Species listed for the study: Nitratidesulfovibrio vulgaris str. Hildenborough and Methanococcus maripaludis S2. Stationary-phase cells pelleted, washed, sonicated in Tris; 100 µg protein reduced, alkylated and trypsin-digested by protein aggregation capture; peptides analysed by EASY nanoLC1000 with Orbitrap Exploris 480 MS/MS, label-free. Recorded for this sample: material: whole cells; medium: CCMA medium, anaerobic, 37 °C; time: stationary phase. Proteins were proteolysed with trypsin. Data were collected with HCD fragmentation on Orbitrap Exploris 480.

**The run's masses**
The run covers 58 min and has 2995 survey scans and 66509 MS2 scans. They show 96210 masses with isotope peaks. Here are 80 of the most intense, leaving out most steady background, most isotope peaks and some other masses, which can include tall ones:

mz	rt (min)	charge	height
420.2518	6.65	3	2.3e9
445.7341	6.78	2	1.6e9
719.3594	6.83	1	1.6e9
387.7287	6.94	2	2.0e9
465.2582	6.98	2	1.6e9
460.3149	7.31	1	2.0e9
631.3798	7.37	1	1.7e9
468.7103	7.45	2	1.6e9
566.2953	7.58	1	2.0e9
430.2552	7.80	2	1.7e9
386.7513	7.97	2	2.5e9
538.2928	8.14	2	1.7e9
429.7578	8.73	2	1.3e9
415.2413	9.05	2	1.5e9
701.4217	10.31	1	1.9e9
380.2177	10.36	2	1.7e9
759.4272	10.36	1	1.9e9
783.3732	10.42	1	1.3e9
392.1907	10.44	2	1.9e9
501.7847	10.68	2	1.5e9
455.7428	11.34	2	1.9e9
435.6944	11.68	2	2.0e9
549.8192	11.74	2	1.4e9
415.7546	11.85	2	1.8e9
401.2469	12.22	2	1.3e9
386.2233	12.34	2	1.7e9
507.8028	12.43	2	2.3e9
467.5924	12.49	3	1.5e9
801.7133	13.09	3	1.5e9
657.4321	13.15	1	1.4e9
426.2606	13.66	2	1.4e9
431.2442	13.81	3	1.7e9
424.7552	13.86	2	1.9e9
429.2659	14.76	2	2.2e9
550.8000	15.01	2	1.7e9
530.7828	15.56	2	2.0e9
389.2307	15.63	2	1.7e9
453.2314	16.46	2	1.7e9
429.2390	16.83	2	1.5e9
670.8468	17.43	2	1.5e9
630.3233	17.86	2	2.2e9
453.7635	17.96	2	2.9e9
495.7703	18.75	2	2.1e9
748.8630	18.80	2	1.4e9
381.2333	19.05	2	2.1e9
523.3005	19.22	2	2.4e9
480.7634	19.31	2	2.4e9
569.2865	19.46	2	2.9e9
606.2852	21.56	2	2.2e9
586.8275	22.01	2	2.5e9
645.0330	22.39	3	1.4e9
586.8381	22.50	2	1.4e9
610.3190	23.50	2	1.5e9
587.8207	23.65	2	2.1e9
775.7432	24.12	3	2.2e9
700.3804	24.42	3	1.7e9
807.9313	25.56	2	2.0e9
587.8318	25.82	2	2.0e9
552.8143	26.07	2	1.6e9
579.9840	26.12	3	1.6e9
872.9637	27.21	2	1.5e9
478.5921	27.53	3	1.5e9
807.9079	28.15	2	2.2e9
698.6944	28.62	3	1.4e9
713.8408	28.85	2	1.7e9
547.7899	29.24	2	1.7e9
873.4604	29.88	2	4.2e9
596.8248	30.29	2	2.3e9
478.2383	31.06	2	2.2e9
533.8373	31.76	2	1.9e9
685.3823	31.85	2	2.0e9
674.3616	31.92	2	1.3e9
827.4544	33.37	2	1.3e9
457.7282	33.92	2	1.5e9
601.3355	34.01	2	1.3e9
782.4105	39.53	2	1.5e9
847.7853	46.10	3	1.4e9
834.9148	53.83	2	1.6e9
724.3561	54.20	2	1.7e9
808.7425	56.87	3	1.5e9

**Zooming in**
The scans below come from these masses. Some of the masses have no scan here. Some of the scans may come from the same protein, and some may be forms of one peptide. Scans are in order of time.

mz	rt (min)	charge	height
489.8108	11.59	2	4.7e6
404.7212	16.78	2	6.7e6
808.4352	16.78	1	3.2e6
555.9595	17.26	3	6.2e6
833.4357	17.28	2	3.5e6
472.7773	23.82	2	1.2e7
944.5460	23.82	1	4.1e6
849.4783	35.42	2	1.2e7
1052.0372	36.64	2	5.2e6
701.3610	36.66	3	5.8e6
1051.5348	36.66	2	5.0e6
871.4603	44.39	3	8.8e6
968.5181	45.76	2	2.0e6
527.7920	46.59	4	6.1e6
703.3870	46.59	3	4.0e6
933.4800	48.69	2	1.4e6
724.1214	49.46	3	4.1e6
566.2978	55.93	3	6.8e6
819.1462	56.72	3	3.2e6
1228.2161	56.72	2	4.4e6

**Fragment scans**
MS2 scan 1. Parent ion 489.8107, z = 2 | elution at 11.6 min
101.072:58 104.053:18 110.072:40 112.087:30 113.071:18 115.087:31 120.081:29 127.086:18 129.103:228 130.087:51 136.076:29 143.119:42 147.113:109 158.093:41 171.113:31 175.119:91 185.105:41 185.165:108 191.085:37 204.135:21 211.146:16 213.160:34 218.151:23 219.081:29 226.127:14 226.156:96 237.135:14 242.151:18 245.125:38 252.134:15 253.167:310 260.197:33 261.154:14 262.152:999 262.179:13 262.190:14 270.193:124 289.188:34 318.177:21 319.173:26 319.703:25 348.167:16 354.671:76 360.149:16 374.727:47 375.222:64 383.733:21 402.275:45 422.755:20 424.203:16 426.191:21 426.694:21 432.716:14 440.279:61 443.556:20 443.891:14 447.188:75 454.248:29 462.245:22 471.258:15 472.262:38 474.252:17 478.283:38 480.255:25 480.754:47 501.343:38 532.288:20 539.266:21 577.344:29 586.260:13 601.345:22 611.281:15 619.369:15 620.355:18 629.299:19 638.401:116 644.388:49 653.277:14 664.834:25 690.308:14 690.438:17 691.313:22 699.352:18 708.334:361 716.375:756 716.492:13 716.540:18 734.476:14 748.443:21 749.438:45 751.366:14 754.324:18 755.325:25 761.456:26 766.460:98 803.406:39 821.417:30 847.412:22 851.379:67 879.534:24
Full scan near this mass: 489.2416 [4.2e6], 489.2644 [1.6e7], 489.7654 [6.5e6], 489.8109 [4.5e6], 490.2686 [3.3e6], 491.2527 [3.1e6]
ID: VLQHVLAAK
Conf.: almost certain, 99%
Also possible: none found
Protein: PolyA polymerase family protein (DVU_1653, Q72BI3, Nitratidesulfovibrio vulgaris)
Peaks accounted for: 101.072: immonium Q | 110.072: immonium H | 129.103: y1-H2O | 130.087: y1-NH3 | 147.113: y1 | 185.165: a2 | 213.160: b2 | 218.151: y2 | 289.188: y3 | 319.703: y6++ | 375.222: y7-NH3++ | 383.733: y7++ | 402.275: y4 | 440.279: y8++ | 478.283: b4 | 501.343: y5 | 577.344: b5 | 638.401: y6 | 690.438: b6 | 749.438: y7-NH3 | 766.460: y7 | 879.534: y8

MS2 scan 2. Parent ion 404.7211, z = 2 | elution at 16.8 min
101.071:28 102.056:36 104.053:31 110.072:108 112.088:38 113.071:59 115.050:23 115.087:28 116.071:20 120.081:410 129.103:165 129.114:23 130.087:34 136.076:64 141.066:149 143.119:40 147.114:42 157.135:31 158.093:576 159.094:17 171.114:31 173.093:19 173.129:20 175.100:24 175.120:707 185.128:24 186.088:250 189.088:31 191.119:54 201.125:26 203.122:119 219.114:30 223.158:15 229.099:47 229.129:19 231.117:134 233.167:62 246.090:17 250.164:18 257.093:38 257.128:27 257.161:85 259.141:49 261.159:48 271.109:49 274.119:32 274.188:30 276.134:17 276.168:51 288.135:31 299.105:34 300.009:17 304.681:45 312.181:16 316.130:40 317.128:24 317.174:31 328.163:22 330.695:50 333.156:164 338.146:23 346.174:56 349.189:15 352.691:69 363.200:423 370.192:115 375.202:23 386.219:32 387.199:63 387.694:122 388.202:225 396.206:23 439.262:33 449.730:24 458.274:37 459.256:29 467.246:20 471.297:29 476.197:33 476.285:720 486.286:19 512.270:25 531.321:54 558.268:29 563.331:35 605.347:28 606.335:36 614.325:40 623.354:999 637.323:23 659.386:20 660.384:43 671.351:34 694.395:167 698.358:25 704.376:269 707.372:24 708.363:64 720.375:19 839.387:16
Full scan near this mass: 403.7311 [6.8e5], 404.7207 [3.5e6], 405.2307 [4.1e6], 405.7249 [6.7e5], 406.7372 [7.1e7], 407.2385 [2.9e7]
ID: NAFLSTR
Conf.: almost certain, 99%
Also possible: none found
Protein: PolyA polymerase family protein (DVU_1653, Q72BI3, Nitratidesulfovibrio vulgaris)
Peaks accounted for: 112.088: immonium R-NH3 | 120.081: immonium F | 129.114: immonium R | 158.093: a2 | 173.129: internal-LS-CO | 175.120: y1 | 186.088: b2 | 189.088: internal-ST | 191.119: internal-AF-CO | 201.125: internal-LS | 219.114: internal-AF | 233.167: internal-FL-CO | 259.141: y2-NH3 | 261.159: internal-FL | 276.168: y2 | 312.181: y5++ | 316.130: b3-NH3 | 333.156: b3 | 346.174: y3-NH3 | 363.200: y3 | 396.206: precursor-NH3++ | 458.274: y4-H2O | 459.256: y4-NH3 | 476.285: y4 | 605.347: y5-H2O | 623.354: y5 | 694.395: y6

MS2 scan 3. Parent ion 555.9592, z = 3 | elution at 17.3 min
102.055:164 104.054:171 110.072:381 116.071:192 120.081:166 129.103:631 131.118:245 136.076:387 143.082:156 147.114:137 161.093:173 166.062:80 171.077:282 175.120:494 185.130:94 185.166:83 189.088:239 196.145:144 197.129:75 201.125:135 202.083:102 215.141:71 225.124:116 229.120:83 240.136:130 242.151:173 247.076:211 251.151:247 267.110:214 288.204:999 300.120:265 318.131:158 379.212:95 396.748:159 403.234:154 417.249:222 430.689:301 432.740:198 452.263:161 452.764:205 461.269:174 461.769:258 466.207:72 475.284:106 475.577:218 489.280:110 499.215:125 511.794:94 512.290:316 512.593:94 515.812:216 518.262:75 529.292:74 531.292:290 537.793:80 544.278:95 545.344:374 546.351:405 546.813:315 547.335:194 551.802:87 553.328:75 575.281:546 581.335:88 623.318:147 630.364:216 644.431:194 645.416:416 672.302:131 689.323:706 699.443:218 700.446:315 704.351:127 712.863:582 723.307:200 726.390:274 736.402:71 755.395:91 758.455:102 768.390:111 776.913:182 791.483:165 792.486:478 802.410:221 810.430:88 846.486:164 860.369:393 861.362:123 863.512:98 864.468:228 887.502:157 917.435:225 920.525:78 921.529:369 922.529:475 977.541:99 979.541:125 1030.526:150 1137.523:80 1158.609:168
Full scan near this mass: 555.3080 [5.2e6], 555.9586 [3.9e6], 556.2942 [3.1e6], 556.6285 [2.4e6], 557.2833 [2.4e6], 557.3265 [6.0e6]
ID: LQHEKLDINGDDLR
Conf.: almost certain, 99%
Also possible: none found
Protein: PolyA polymerase family protein (DVU_1653, Q72BI3, Nitratidesulfovibrio vulgaris)
Peaks accounted for: 102.055: immonium E | 110.072: immonium H | 175.120: y1 | 225.124: b2-NH3 | 242.151: b2 | 288.204: y2 | 379.212: b3 | 403.234: y3 | 432.740: b7++ | 475.577: y12+++ | 489.280: b8++ | 518.262: y4 | 537.793: b9-NH3++ | 575.281: y5 | 623.318: b11-H2O++ | 672.302: y6-NH3 | 689.323: y6 | 704.351: y12-NH3++ | 712.863: y12++ | 768.390: y13-NH3++ | 802.410: y7 | 864.468: b7 | 917.435: y8 | 977.541: b8 | 1030.526: y9 | 1158.609: y10
Probably mixed in: STEFVKLER, charge 2, m/z 554.81; its peaks: 189.088: b2 | 318.131: b3 | 417.249: y3 | 545.344: y4 | 791.483: y6 | 920.525: y7

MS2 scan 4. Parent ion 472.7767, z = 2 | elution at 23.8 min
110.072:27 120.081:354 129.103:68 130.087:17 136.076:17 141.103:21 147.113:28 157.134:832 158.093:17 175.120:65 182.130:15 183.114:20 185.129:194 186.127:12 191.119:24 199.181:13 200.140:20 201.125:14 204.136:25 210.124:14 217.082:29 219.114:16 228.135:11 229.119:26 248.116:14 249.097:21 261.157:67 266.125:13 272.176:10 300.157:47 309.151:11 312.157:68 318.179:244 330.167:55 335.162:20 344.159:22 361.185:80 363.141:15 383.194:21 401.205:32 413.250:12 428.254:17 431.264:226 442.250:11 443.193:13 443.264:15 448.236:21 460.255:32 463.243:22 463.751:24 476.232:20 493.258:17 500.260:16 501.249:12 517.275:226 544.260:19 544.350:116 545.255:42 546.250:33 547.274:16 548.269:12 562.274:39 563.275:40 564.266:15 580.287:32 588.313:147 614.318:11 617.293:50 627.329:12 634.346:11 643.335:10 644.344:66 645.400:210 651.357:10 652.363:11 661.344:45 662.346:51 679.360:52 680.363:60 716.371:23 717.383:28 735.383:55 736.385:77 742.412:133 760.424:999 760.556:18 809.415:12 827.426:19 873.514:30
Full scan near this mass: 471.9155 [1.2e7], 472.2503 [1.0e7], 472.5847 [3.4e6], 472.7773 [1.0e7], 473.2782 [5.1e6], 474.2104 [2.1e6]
ID: AIDTLLGGGK
Conf.: almost certain, 99%
Also possible: none found
Protein: Thioredoxin family protein (DVU_1586, Q72BP8, Nitratidesulfovibrio vulgaris)
Peaks accounted for: 129.103: y1-H2O | 130.087: y1-NH3 | 147.113: y1 | 157.134: a2 | 185.129: b2 | 186.127: y2-H2O | 201.125: internal-ID-CO | 204.136: y2 | 217.082: internal-DT | 228.135: internal-LGG | 229.119: internal-ID | 261.157: y3 | 300.157: b3 | 312.157: internal-IDT-H2O | 318.179: y4 | 330.167: internal-IDT | 383.194: b4-H2O | 401.205: b4 | 428.254: y9-H2O++ | 431.264: y5 | 544.350: y6 | 645.400: y7 | 742.412: y8-H2O | 760.424: y8 | 873.514: y9

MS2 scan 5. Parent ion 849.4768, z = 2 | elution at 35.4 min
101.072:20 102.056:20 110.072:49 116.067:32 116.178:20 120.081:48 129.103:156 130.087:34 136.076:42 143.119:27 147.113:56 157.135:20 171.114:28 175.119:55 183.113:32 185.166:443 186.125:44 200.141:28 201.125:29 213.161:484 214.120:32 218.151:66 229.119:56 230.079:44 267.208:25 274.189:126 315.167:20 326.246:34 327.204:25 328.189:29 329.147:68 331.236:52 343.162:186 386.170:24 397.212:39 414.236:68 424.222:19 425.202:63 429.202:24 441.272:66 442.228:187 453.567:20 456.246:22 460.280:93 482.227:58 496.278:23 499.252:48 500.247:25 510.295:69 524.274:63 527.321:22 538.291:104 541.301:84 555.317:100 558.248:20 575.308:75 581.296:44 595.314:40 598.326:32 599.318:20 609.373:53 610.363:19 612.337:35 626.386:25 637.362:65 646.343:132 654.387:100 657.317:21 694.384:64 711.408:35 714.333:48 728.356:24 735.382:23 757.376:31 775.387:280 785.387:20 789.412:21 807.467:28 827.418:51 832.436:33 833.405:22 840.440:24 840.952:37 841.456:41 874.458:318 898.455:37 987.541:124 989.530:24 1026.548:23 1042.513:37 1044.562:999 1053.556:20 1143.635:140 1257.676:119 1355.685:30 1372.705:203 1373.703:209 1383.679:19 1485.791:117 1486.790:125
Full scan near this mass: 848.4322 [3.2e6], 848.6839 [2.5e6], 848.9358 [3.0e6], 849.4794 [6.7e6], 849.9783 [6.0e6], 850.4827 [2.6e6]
ID: LVIDNVGLVEADELAK
Conf.: almost certain, 99%
Also possible: none found
Protein: Thioredoxin family protein (DVU_1586, Q72BP8, Nitratidesulfovibrio vulgaris)
Peaks accounted for: 102.056: immonium E | 129.103: y1-H2O | 130.087: y1-NH3 | 143.119: internal-GL-CO | 147.113: y1 | 171.114: internal-GL | 185.166: a2 | 186.125: internal-NV-CO | 200.141: y2-H2O | 201.125: y2-NH3 | 213.161: b2 | 214.120: internal-NV | 218.151: y2 | 229.119: internal-ID | 230.079: internal-DN | 326.246: b3 | 328.189: internal-VID | 329.147: internal-DNV | 331.236: y3 | 343.162: internal-IDN | 386.170: internal-DNVG | 429.202: internal-ADEL | 441.272: b4 | 460.280: y4 | 527.321: a5 | 538.291: b5-NH3 | 555.317: b5 | 575.308: y5 | 626.386: a6 | 637.362: b6-NH3 | 646.343: y6 | 654.387: b6 | 694.384: b7-NH3 | 711.408: b7 | 757.376: y7-H2O | 775.387: y7 | 807.467: b8-NH3 | 874.458: y8 | 987.541: y9 | 1026.548: y10-H2O | 1044.562: y10 | 1143.635: y11 | 1257.676: y12 | 1355.685: y13-NH3 | 1372.705: y13 | 1373.703: y13 13C | 1485.791: y14 | 1486.790: y14 13C

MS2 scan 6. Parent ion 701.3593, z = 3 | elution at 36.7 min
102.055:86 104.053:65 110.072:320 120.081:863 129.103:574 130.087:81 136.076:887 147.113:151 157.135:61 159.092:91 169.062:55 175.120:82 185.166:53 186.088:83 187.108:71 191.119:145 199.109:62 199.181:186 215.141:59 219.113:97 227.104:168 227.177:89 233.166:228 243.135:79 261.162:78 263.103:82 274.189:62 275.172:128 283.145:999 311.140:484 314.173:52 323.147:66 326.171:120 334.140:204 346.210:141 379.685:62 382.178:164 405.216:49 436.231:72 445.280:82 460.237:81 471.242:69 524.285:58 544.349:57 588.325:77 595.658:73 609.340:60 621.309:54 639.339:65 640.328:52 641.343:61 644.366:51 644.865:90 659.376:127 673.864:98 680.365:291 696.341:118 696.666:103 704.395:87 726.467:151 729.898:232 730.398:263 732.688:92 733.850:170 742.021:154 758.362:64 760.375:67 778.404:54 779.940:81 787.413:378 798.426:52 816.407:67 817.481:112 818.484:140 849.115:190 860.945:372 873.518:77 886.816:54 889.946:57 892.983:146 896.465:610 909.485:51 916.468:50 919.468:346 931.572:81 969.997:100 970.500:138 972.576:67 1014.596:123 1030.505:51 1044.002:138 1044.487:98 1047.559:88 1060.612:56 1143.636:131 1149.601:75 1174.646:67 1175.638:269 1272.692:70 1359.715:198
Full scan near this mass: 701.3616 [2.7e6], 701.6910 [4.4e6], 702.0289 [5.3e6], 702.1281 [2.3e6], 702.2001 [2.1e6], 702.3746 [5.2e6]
ID: YFAFDVSEENLKDVVAGAK
Conf.: almost certain, 99%
Also possible: none found
Protein: Shikimate dehydrogenase (NADP(+)) (aroE, Q6LYQ2, Methanococcus maripaludis)
Peaks accounted for: 102.055: immonium E | 120.081: immonium F | 129.103: y1-H2O | 130.087: y1-NH3 | 136.076: immonium Y | 147.113: y1 | 187.108: internal-VS | 191.119: internal-FA-CO | 219.113: internal-FA | 263.103: internal-FD | 275.172: y3 | 283.145: a2 | 311.140: b2 | 314.173: internal-DVV | 334.140: internal-AFD | 346.210: y4 | 382.178: b3 | 445.280: y5 | 544.349: y6 | 659.376: y7 | 680.365: y13++ | 729.898: y14++ | 730.398: y14++ 13C | 778.404: y15-H2O++ | 787.413: y15++ | 860.945: y16++ | 896.465: y17++ | 969.997: y18++ | 970.500: y18++ 13C | 1014.596: y10 | 1143.636: y11 | 1272.692: y12 | 1359.715: y13

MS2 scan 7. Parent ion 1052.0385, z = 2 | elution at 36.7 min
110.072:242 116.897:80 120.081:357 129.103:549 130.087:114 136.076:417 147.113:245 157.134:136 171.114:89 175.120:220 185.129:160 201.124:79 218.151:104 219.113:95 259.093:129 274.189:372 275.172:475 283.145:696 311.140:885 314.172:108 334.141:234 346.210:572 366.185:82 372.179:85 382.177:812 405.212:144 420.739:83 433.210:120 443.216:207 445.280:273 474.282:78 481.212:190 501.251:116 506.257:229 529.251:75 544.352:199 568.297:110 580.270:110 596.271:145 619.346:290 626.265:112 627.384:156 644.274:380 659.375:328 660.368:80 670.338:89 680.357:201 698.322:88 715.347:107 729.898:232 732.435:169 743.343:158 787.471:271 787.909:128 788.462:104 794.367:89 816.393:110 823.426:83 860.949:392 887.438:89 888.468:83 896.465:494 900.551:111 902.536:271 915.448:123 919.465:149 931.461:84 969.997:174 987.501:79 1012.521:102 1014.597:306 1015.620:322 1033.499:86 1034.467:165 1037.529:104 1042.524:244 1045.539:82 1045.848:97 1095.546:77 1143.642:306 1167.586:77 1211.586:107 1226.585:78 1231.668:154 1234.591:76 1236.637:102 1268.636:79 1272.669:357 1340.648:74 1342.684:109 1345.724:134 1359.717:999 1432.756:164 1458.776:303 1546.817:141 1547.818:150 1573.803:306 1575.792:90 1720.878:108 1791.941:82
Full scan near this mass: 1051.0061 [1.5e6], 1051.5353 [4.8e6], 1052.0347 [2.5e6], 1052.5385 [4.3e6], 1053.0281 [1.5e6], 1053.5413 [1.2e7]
ID: YFAFDVSEENLKDVVAGAK at M+1
Conf.: almost certain, 99%
Also possible: none found
Protein: Shikimate dehydrogenase (NADP(+)) (aroE, Q6LYQ2, Methanococcus maripaludis)
Peaks accounted for: 120.081: immonium F | 129.103: y1-H2O | 130.087: y1-NH3 | 136.076: immonium Y | 147.113: y1 | 171.114: internal-VA | 201.124: y2-NH3 | 218.151: y2 | 219.113: internal-FA | 259.093: internal-EE | 275.172: y3 | 283.145: a2 | 311.140: b2 | 314.172: internal-DVV | 334.141: internal-AFD | 346.210: y4 | 366.185: internal-FAF | 382.177: b3 | 433.210: internal-AFDV | 445.280: y5 | 481.212: internal-FAFD | 501.251: a4 | 529.251: b4 | 544.352: y6 | 626.265: b5-H2O | 644.274: b5 | 659.375: y7 | 680.357: y13++ | 715.347: a6 | 729.898: y14++ | 743.343: b6 | 787.471: y8 | 860.949: y16++ | 896.465: y17++ | 900.551: y9 | 969.997: y18++ | 1014.597: y10 | 1042.524: precursor-H2O++ | 1143.642: y11 | 1342.684: y13-NH3 | 1359.717: y13 | 1458.776: y14 | 1573.803: y15 | 1720.878: y16

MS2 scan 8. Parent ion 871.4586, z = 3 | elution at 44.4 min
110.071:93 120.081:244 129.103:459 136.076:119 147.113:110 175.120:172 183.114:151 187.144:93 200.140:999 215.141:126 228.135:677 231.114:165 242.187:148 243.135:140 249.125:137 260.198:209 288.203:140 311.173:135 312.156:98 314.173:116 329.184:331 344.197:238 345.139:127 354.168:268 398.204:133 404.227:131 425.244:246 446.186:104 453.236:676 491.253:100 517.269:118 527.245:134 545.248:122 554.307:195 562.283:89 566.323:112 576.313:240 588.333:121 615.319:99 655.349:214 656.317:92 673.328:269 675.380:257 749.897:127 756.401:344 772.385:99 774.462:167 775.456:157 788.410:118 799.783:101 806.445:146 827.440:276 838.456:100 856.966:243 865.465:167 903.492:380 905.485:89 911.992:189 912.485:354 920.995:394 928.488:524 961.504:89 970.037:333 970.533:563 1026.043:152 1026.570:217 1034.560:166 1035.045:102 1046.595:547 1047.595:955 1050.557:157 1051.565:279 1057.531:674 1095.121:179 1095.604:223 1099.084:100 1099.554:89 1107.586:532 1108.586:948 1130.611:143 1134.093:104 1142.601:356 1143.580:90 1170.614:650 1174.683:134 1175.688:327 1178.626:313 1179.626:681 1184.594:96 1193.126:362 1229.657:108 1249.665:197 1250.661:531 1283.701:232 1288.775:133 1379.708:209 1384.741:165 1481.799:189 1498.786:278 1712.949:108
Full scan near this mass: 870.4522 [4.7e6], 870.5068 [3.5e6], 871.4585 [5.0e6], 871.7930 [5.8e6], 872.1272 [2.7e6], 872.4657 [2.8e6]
ID: NLTSEQVQTLNTLLETATTHEIR
Conf.: almost certain, 99%
Also possible: none found
Protein: PolyA polymerase family protein (DVU_1653, Q72BI3, Nitratidesulfovibrio vulgaris)
Peaks accounted for: 110.071: immonium H | 175.120: y1 | 187.144: internal-LT-CO | 200.140: a2 | 215.141: internal-LT | 228.135: b2 | 243.135: internal-LE | 288.203: y2 | 311.173: b3-H2O | 312.156: b3-NH3 | 329.184: b3 | 345.139: internal-SEQ | 398.204: b4-H2O | 527.245: b5-H2O | 554.307: y4 | 655.349: y5 | 673.328: b6 | 749.897: y13++ | 756.401: y6 | 772.385: b7 | 806.445: y14++ | 827.440: y7 | 856.966: y15++ | 865.465: precursor-H2O+++ | 911.992: y16-H2O++ | 912.485: y16-NH3++ | 920.995: y16++ | 928.488: y8 | 970.533: y17++ | 1026.043: y18-NH3++ | 1034.560: y18++ | 1057.531: y9 | 1099.084: y19++ | 1134.093: y20-NH3++ | 1142.601: y20++ | 1170.614: y10 | 1184.594: y21-NH3++ | 1193.126: y21++ | 1249.665: y22++ | 1283.701: y11 | 1384.741: y12 | 1498.786: y13
Probably mixed in: FTLEAAGFEVVTAATGR, charge 2, m/z 870.46; its peaks: 249.125: b2 | 404.227: y4 | 491.253: b4 | 576.313: y6 | 675.380: y7 | 903.492: y9 | 1050.557: y10 | 1107.586: y11 | 1178.626: y12

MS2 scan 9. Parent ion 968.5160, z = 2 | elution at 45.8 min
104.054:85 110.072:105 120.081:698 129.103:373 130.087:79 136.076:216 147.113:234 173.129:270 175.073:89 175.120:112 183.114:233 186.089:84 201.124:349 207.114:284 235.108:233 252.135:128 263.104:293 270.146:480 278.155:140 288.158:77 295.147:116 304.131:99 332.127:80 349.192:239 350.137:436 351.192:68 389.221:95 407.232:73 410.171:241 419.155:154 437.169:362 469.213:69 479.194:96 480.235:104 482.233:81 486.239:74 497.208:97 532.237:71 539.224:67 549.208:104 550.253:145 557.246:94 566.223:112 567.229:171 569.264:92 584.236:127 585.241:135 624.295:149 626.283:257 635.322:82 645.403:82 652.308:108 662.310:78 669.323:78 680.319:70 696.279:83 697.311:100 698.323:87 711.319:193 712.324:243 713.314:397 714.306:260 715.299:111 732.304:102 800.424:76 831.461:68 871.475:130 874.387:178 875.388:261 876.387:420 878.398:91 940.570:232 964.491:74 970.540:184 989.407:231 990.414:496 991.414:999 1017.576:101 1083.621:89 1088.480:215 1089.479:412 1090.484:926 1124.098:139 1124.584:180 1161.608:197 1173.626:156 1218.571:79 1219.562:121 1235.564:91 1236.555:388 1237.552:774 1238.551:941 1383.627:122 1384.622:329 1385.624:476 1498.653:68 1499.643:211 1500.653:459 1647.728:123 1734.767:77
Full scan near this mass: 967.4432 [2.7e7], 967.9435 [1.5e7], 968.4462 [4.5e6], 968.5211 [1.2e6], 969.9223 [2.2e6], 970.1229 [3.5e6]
ID: no reliable match

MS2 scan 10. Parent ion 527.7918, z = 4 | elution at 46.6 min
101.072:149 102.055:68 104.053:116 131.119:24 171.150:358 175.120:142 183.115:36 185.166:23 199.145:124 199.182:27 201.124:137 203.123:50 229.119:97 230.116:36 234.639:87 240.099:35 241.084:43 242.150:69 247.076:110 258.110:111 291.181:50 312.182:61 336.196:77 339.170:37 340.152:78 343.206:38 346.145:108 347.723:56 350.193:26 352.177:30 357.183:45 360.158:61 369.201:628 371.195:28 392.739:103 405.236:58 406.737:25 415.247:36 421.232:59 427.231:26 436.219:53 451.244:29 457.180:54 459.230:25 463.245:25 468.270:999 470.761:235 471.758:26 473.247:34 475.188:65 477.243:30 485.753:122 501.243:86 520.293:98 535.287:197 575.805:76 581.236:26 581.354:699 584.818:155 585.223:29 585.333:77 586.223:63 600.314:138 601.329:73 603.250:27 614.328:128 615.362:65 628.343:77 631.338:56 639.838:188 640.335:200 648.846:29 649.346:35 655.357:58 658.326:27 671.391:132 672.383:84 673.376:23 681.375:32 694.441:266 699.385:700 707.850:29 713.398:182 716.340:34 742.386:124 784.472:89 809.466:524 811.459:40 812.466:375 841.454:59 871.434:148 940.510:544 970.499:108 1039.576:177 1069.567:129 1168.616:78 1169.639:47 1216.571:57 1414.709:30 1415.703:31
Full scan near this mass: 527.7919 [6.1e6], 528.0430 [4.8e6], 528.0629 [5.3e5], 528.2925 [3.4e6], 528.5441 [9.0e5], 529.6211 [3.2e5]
ID: VVGRDTALQEVMDIIVGHR
Conf.: almost certain, 99%
Also possible: none found
Protein: PolyA polymerase family protein (DVU_1653, Q72BI3, Nitratidesulfovibrio vulgaris)
Peaks accounted for: 101.072: immonium Q | 102.055: immonium E | 104.053: immonium M | 171.150: a2 | 175.120: y1 | 199.145: b2 | 201.124: internal-EV-CO | 229.119: internal-EV | 230.116: internal-QE-CO | 234.639: y4++ | 240.099: internal-QE-H2O | 242.150: internal-LQ | 247.076: internal-MD | 258.110: internal-QE | 291.181: y5++ | 312.182: y2 | 346.145: internal-VMD | 347.723: y6++ | 350.193: b7++ | 352.177: y3-NH3 | 360.158: internal-EVM | 369.201: y3 | 371.195: internal-LQE | 405.236: y7++ | 406.737: b8++ | 451.244: y4-NH3 | 459.230: internal-VMDI | 468.270: y4 | 470.761: b9++ | 473.247: internal-MDII | 475.188: internal-EVMD | 520.293: y9++ | 535.287: b10++ | 581.354: y5 | 584.818: b11++ | 628.343: b6 | 639.838: y11-H2O++ | 640.335: y11-NH3++ | 648.846: y11++ | 649.346: y11++ 13C | 671.391: a7 | 681.375: b7-H2O | 694.441: y6 | 699.385: b7 | 707.850: b13++ | 784.472: a8 | 809.466: y7 | 812.466: b8 | 1039.576: y9 | 1069.567: b10 | 1414.709: b13 | 1415.703: b13 13C

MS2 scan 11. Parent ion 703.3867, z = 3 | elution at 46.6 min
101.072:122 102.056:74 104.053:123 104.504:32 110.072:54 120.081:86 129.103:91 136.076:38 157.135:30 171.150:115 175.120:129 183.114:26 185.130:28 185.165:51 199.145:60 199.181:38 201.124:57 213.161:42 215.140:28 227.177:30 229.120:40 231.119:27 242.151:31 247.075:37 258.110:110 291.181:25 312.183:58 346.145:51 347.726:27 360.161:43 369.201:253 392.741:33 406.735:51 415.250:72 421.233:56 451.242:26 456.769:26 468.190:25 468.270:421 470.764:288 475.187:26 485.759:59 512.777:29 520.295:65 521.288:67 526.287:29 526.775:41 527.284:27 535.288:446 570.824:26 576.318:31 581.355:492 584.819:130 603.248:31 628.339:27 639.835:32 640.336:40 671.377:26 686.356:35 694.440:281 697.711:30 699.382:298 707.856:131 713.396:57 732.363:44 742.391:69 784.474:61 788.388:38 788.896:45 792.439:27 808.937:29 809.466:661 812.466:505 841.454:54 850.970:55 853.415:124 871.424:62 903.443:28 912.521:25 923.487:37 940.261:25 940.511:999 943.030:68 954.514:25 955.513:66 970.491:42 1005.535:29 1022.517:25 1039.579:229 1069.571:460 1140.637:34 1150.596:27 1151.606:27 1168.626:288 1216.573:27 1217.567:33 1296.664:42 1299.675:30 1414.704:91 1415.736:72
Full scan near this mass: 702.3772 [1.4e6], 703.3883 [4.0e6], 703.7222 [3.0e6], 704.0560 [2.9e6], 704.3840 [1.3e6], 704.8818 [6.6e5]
The same neutral mass as scan 10, at another charge and at about the same time. The peaks in common include scan 10's y4, y5, y5++, y6, y6++, y7, y9 and y9++.
ID: VVGRDTALQEVMDIIVGHR
Conf.: almost certain, 99%
Also possible: none found
Protein: PolyA polymerase family protein (DVU_1653, Q72BI3, Nitratidesulfovibrio vulgaris)
Peaks accounted for: 101.072: immonium Q | 102.056: immonium E | 104.053: immonium M | 110.072: immonium H | 157.135: internal-AL-CO | 171.150: a2 | 175.120: y1 | 185.130: internal-AL | 185.165: internal-IV-CO | 199.145: b2 | 199.181: internal-II-CO | 201.124: internal-EV-CO | 213.161: internal-IV | 227.177: internal-II | 229.120: internal-EV | 231.119: internal-VM | 242.151: internal-LQ | 247.075: internal-MD | 258.110: internal-QE | 291.181: y5++ | 312.183: y2 | 346.145: internal-VMD | 347.726: y6++ | 360.161: internal-EVM | 369.201: y3 | 406.735: b8++ | 451.242: y4-NH3 | 468.270: y4 | 470.764: b9++ | 475.187: internal-EVMD | 520.295: y9++ | 526.287: b10-H2O++ | 526.775: b10-NH3++ | 535.288: b10++ | 581.355: y5 | 584.819: b11++ | 628.339: b6 | 639.835: y11-H2O++ | 640.336: y11-NH3++ | 694.440: y6 | 697.711: precursor-NH3+++ | 699.382: b7 | 707.856: b13++ | 784.474: a8 | 792.439: y7-NH3 | 809.466: y7 | 812.466: b8 | 923.487: b9-NH3 | 940.511: b9 | 955.513: y17++ | 1039.579: y9 | 1069.571: b10 | 1140.637: a11 | 1150.596: y10-H2O | 1151.606: b11-NH3 | 1168.626: b11 | 1296.664: y11 | 1299.675: b12 | 1414.704: b13

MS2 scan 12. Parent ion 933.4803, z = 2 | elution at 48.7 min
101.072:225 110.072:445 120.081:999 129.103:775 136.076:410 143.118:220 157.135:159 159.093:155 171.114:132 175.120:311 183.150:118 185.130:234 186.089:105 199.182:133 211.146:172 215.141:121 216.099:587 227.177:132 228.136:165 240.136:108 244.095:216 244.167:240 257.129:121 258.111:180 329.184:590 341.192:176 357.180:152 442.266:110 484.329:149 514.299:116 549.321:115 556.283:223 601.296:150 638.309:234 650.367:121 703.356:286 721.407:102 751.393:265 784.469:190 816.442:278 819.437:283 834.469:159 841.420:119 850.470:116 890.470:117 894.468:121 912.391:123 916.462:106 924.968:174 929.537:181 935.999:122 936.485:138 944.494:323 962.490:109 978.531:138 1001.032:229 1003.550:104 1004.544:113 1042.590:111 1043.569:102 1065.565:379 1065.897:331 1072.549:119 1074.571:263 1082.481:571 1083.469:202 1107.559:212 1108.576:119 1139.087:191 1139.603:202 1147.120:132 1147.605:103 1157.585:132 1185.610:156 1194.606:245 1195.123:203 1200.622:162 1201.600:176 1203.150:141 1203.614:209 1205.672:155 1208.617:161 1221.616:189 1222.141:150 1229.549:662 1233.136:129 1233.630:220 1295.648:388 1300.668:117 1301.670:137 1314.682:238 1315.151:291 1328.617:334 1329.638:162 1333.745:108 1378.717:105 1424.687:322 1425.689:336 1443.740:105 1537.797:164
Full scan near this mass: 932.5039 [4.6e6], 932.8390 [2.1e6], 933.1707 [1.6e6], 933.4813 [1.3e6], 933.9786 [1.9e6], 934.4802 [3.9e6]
ID: TNLLESTEQVLNWYR
Conf.: almost certain, 99%
Also possible: none found
Protein: PolyA polymerase family protein (DVU_1653, Q72BI3, Nitratidesulfovibrio vulgaris)
Peaks accounted for: 101.072: immonium Q | 136.076: immonium Y | 159.093: immonium W | 175.120: y1 | 216.099: b2 | 329.184: b3 | 442.266: b4 | 638.309: y4 | 751.393: y5 | 850.470: y6 | 924.968: precursor-NH3++ | 978.531: y7 | 1107.559: y8 | 1208.617: y9 | 1295.648: y10 | 1424.687: y11 | 1425.689: y11 13C
Probably mixed in: GIAGLHTSDDDFVQEFLTTTNHQYLLLFTNHGK, charge 4, m/z 933.97; its peaks: 171.114: b2 | 549.321: b6 | 556.283: y5 | 650.367: b7 | 703.356: y6 | 816.442: y7 | 1082.481: b11 | 1205.672: y10 | 1229.549: b12 | 1328.617: b13

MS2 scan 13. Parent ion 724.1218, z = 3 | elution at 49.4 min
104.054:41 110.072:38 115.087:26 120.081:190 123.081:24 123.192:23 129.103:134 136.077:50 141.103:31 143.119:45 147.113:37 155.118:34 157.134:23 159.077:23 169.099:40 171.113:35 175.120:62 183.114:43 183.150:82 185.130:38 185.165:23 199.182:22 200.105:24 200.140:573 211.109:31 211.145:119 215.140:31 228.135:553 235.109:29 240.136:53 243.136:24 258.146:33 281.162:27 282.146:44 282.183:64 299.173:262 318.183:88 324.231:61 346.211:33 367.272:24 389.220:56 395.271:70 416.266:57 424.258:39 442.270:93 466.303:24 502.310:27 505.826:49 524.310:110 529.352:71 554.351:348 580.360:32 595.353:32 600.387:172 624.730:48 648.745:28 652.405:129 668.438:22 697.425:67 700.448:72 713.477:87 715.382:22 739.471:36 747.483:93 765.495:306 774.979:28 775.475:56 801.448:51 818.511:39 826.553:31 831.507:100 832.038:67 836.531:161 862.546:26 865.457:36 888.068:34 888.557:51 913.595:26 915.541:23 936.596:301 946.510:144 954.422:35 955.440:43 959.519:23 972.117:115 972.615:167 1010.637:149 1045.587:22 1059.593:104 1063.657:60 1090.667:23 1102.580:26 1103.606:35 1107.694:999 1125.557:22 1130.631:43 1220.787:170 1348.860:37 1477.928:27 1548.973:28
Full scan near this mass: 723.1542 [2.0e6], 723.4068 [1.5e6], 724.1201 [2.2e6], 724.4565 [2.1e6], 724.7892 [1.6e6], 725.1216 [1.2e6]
ID: NIAPLIAEKLPPSLLALLQR
Conf.: almost certain, 99%
Also possible: none found
Protein: PolyA polymerase family protein (DVU_1653, Q72BI3, Nitratidesulfovibrio vulgaris)
Peaks accounted for: 141.103: internal-AP-CO | 157.134: internal-IA-CO | 169.099: internal-AP | 175.120: y1 | 183.150: internal-PL-CO | 185.130: internal-IA | 200.140: a2 | 211.109: b2-NH3 | 211.145: internal-PL | 228.135: b2 | 240.136: internal-EK-H2O | 258.146: internal-EK | 281.162: b3-H2O | 282.146: b3-NH3 | 282.183: internal-IAP | 299.173: b3 | 324.231: internal-PLI | 395.271: internal-IAPL | 416.266: y3 | 442.270: internal-IAEK | 505.826: y9++ | 524.310: internal-PLIAE | 529.352: y4 | 554.351: y10++ | 600.387: y5 | 624.730: y17+++ | 652.405: internal-PLIAEK | 713.477: y6 | 739.471: y13++ | 774.979: y14++ | 826.553: y7 | 831.507: y15++ | 888.068: y16++ | 913.595: y8 | 936.596: y17++ | 972.117: y18++ | 972.615: y18++ 13C | 1010.637: y9 | 1063.657: b10 | 1090.667: y10-NH3 | 1107.694: y10 | 1220.787: y11 | 1348.860: y12 | 1477.928: y13 | 1548.973: y14

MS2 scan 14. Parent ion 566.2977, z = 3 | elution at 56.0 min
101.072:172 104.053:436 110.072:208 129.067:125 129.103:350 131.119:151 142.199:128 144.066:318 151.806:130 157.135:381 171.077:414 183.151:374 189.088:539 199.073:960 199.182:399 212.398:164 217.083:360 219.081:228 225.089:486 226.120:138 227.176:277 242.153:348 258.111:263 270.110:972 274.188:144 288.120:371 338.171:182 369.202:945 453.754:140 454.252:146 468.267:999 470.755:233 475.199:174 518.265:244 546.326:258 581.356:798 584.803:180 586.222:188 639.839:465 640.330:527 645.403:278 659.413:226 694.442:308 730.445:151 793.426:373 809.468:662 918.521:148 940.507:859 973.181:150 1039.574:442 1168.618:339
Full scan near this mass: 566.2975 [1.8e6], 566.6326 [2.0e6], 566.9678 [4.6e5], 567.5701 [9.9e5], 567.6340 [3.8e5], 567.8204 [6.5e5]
Compared with scan 10, the neutral mass is about 411.27 Da lighter. Shared peaks include scan 10's y3, y4, y5, y6, y7 and y9. Moved by the same mass: that scan's b6 to 217.083 (b2 here), b7 to 288.120 (b3 here).
ID: DTALQEVMDIIVGHR
Conf.: almost certain, 99%
Also possible: none found
Protein: PolyA polymerase family protein (DVU_1653, Q72BI3, Nitratidesulfovibrio vulgaris)
Peaks accounted for: 101.072: immonium Q | 104.053: immonium M | 110.072: immonium H | 189.088: a2 | 199.073: b2-H2O | 199.182: internal-II-CO | 217.083: b2 | 226.120: y4-NH3++ | 227.176: internal-II | 242.153: internal-LQ | 258.111: internal-QE | 270.110: b3-H2O | 288.120: b3 | 369.202: y3 | 468.267: y4 | 470.755: y8++ | 581.356: y5 | 584.803: y10++ | 639.839: y11-H2O++ | 640.330: y11-NH3++ | 694.442: y6 | 809.468: y7 | 940.507: y8 | 1039.574: y9 | 1168.618: y10

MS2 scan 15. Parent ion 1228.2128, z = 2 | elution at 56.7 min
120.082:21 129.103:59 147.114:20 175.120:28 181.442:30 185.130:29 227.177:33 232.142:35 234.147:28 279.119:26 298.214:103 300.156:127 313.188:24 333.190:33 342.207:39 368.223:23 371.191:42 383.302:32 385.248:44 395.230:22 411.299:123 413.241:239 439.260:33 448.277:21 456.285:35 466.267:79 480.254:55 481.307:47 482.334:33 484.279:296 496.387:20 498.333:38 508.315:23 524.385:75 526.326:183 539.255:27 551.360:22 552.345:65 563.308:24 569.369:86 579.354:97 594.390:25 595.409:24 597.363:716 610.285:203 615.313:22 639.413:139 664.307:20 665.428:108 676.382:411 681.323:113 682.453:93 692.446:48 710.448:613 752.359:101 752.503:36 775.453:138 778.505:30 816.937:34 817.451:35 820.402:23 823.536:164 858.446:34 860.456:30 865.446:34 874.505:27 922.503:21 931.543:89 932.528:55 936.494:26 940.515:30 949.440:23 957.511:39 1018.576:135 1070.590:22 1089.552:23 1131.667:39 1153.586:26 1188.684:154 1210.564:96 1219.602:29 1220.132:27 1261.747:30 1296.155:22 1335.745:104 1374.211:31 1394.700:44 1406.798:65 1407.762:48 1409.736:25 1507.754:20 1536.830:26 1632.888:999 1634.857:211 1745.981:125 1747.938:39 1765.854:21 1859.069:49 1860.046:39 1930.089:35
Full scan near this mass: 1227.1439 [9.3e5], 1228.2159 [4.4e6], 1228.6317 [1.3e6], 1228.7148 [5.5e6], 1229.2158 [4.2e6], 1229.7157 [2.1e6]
ID: IADLLALLPEAFGLSGVVPVFTGR
Conf.: almost certain, 99%
Also possible: none found
Protein: NAD-dependent epimerase/dehydratase family protein (DVU_2996, Q726W0, Nitratidesulfovibrio vulgaris)
Peaks accounted for: 120.082: immonium F | 175.120: y1 | 185.130: b2 | 227.177: internal-LL | 232.142: y2 | 298.214: internal-LLA | 300.156: b3 | 333.190: y3 | 342.207: internal-DLL | 385.248: a4 | 395.230: b4-H2O | 411.299: internal-LLAL | 413.241: b4 | 480.254: y4 | 498.333: a5 | 508.315: b5-H2O | 526.326: b5 | 569.369: a6 | 579.354: b6-H2O | 597.363: b6 | 615.313: internal-PEAFGL | 676.382: y6 | 682.453: a7 | 692.446: b7-H2O | 710.448: b7 | 775.453: y7 | 816.937: y16++ | 823.536: b8 | 931.543: y9 | 1018.576: y10 | 1131.667: y11 | 1188.684: y12 | 1335.745: y13 | 1406.798: y14 | 1632.888: y16 | 1745.981: y17 | 1859.069: y18 | 1930.089: y19

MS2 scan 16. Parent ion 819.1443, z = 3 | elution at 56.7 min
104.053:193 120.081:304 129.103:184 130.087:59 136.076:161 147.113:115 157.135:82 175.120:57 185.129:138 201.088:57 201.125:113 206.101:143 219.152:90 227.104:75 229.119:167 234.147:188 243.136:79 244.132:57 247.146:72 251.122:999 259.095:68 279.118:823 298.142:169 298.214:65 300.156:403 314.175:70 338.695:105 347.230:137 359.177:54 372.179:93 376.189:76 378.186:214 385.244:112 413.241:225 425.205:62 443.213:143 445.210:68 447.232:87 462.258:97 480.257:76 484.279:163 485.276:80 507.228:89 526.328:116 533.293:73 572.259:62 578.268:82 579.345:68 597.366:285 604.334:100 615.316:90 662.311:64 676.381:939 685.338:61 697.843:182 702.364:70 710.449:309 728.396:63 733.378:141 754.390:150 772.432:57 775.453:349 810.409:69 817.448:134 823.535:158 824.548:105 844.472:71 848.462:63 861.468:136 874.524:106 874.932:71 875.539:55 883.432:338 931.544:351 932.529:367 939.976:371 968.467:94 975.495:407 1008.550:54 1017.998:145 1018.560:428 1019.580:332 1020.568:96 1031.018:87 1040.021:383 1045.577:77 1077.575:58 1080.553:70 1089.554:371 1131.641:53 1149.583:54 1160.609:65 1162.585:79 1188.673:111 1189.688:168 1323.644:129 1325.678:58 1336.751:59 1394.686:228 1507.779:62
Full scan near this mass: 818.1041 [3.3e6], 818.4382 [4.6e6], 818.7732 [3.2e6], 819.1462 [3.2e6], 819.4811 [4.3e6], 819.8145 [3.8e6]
Same neutral mass as scan 15, at another charge and at about the same time. Recurring here: that scan's b8, y1, y4, y6, y7, y9, y10 and y12.
ID: IADLLALLPEAFGLSGVVPVFTGR
Conf.: almost certain, 99%
Also possible: none found
Protein: NAD-dependent epimerase/dehydratase family protein (DVU_2996, Q726W0, Nitratidesulfovibrio vulgaris)
Peaks accounted for: 120.081: immonium F | 157.135: a2 | 175.120: y1 | 185.129: b2 | 244.132: internal-SGV | 298.142: internal-PEA | 298.214: internal-LLA | 300.156: b3 | 338.695: y6++ | 385.244: a4 | 413.241: b4 | 445.210: internal-PEAF | 480.257: y4 | 526.328: b5 | 579.345: b6-H2O | 597.366: b6 | 615.316: internal-PEAFGL | 676.381: y6 | 710.449: b7 | 775.453: y7 | 823.535: b8 | 874.524: y8 | 931.544: y9 | 1018.560: y10 | 1131.641: y11 | 1188.673: y12
Probably mixed in: M[Oxidation]FVEALEEIAM[Oxidation]DIAKEAADLSK, charge 3, m/z 819.41; its peaks: 147.113: y1 | 234.147: y2 | 347.230: y3 | 462.258: y4 | 533.293: y5 | 604.334: y6 | 733.378: y7 | 861.468: y8

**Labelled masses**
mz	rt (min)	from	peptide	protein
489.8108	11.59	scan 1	VLQHVLAAK	PolyA polymerase family protein (Q72BI3)
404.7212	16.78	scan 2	NAFLSTR	PolyA polymerase family protein (Q72BI3)
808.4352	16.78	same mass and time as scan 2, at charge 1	NAFLSTR	PolyA polymerase family protein (Q72BI3)
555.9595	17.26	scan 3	LQHEKLDINGDDLR	PolyA polymerase family protein (Q72BI3)
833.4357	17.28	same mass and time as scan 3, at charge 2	LQHEKLDINGDDLR	PolyA polymerase family protein (Q72BI3)
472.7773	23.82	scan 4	AIDTLLGGGK	Thioredoxin family protein (Q72BP8)
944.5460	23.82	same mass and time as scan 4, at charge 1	AIDTLLGGGK	Thioredoxin family protein (Q72BP8)
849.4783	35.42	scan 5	LVIDNVGLVEADELAK	Thioredoxin family protein (Q72BP8)
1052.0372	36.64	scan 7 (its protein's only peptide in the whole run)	YFAFDVSEENLKDVVAGAK at M+1	aroE (rests on one peptide)
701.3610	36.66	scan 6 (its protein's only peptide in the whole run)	YFAFDVSEENLKDVVAGAK	aroE (rests on one peptide)
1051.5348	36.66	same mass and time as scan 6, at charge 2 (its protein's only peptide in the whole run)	YFAFDVSEENLKDVVAGAK	aroE (rests on one peptide)
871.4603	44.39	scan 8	NLTSEQVQTLNTLLETATTHEIR	PolyA polymerase family protein (Q72BI3)
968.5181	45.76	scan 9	unknown	-
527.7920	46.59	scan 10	VVGRDTALQEVMDIIVGHR	PolyA polymerase family protein (Q72BI3)
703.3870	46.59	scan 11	VVGRDTALQEVMDIIVGHR	PolyA polymerase family protein (Q72BI3)
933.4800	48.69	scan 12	TNLLESTEQVLNWYR	PolyA polymerase family protein (Q72BI3)
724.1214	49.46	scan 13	NIAPLIAEKLPPSLLALLQR	PolyA polymerase family protein (Q72BI3)
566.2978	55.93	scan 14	DTALQEVMDIIVGHR	PolyA polymerase family protein (Q72BI3)
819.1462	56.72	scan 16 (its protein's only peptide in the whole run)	IADLLALLPEAFGLSGVVPVFTGR	NAD-dependent epimerase/dehydratase family protein (Q726W0) (rests on one peptide)
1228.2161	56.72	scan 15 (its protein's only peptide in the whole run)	IADLLALLPEAFGLSGVVPVFTGR	NAD-dependent epimerase/dehydratase family protein (Q726W0) (rests on one peptide)

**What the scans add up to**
- Scans 1, 2, 3, 8, 10, 11, 12, 13 and 14: 8 peptides of PolyA polymerase family protein (DVU_1653, Q72BI3, Nitratidesulfovibrio vulgaris). These scans cover residues 195-217, 394-412, 457-476, 712-726, 768-774, 832-845 and 858-866 of its 904 residues.
- Scans 4 and 5: 2 peptides of Thioredoxin family protein (DVU_1586, Q72BP8, Nitratidesulfovibrio vulgaris). These scans cover residues 130-155 of its 155 residues.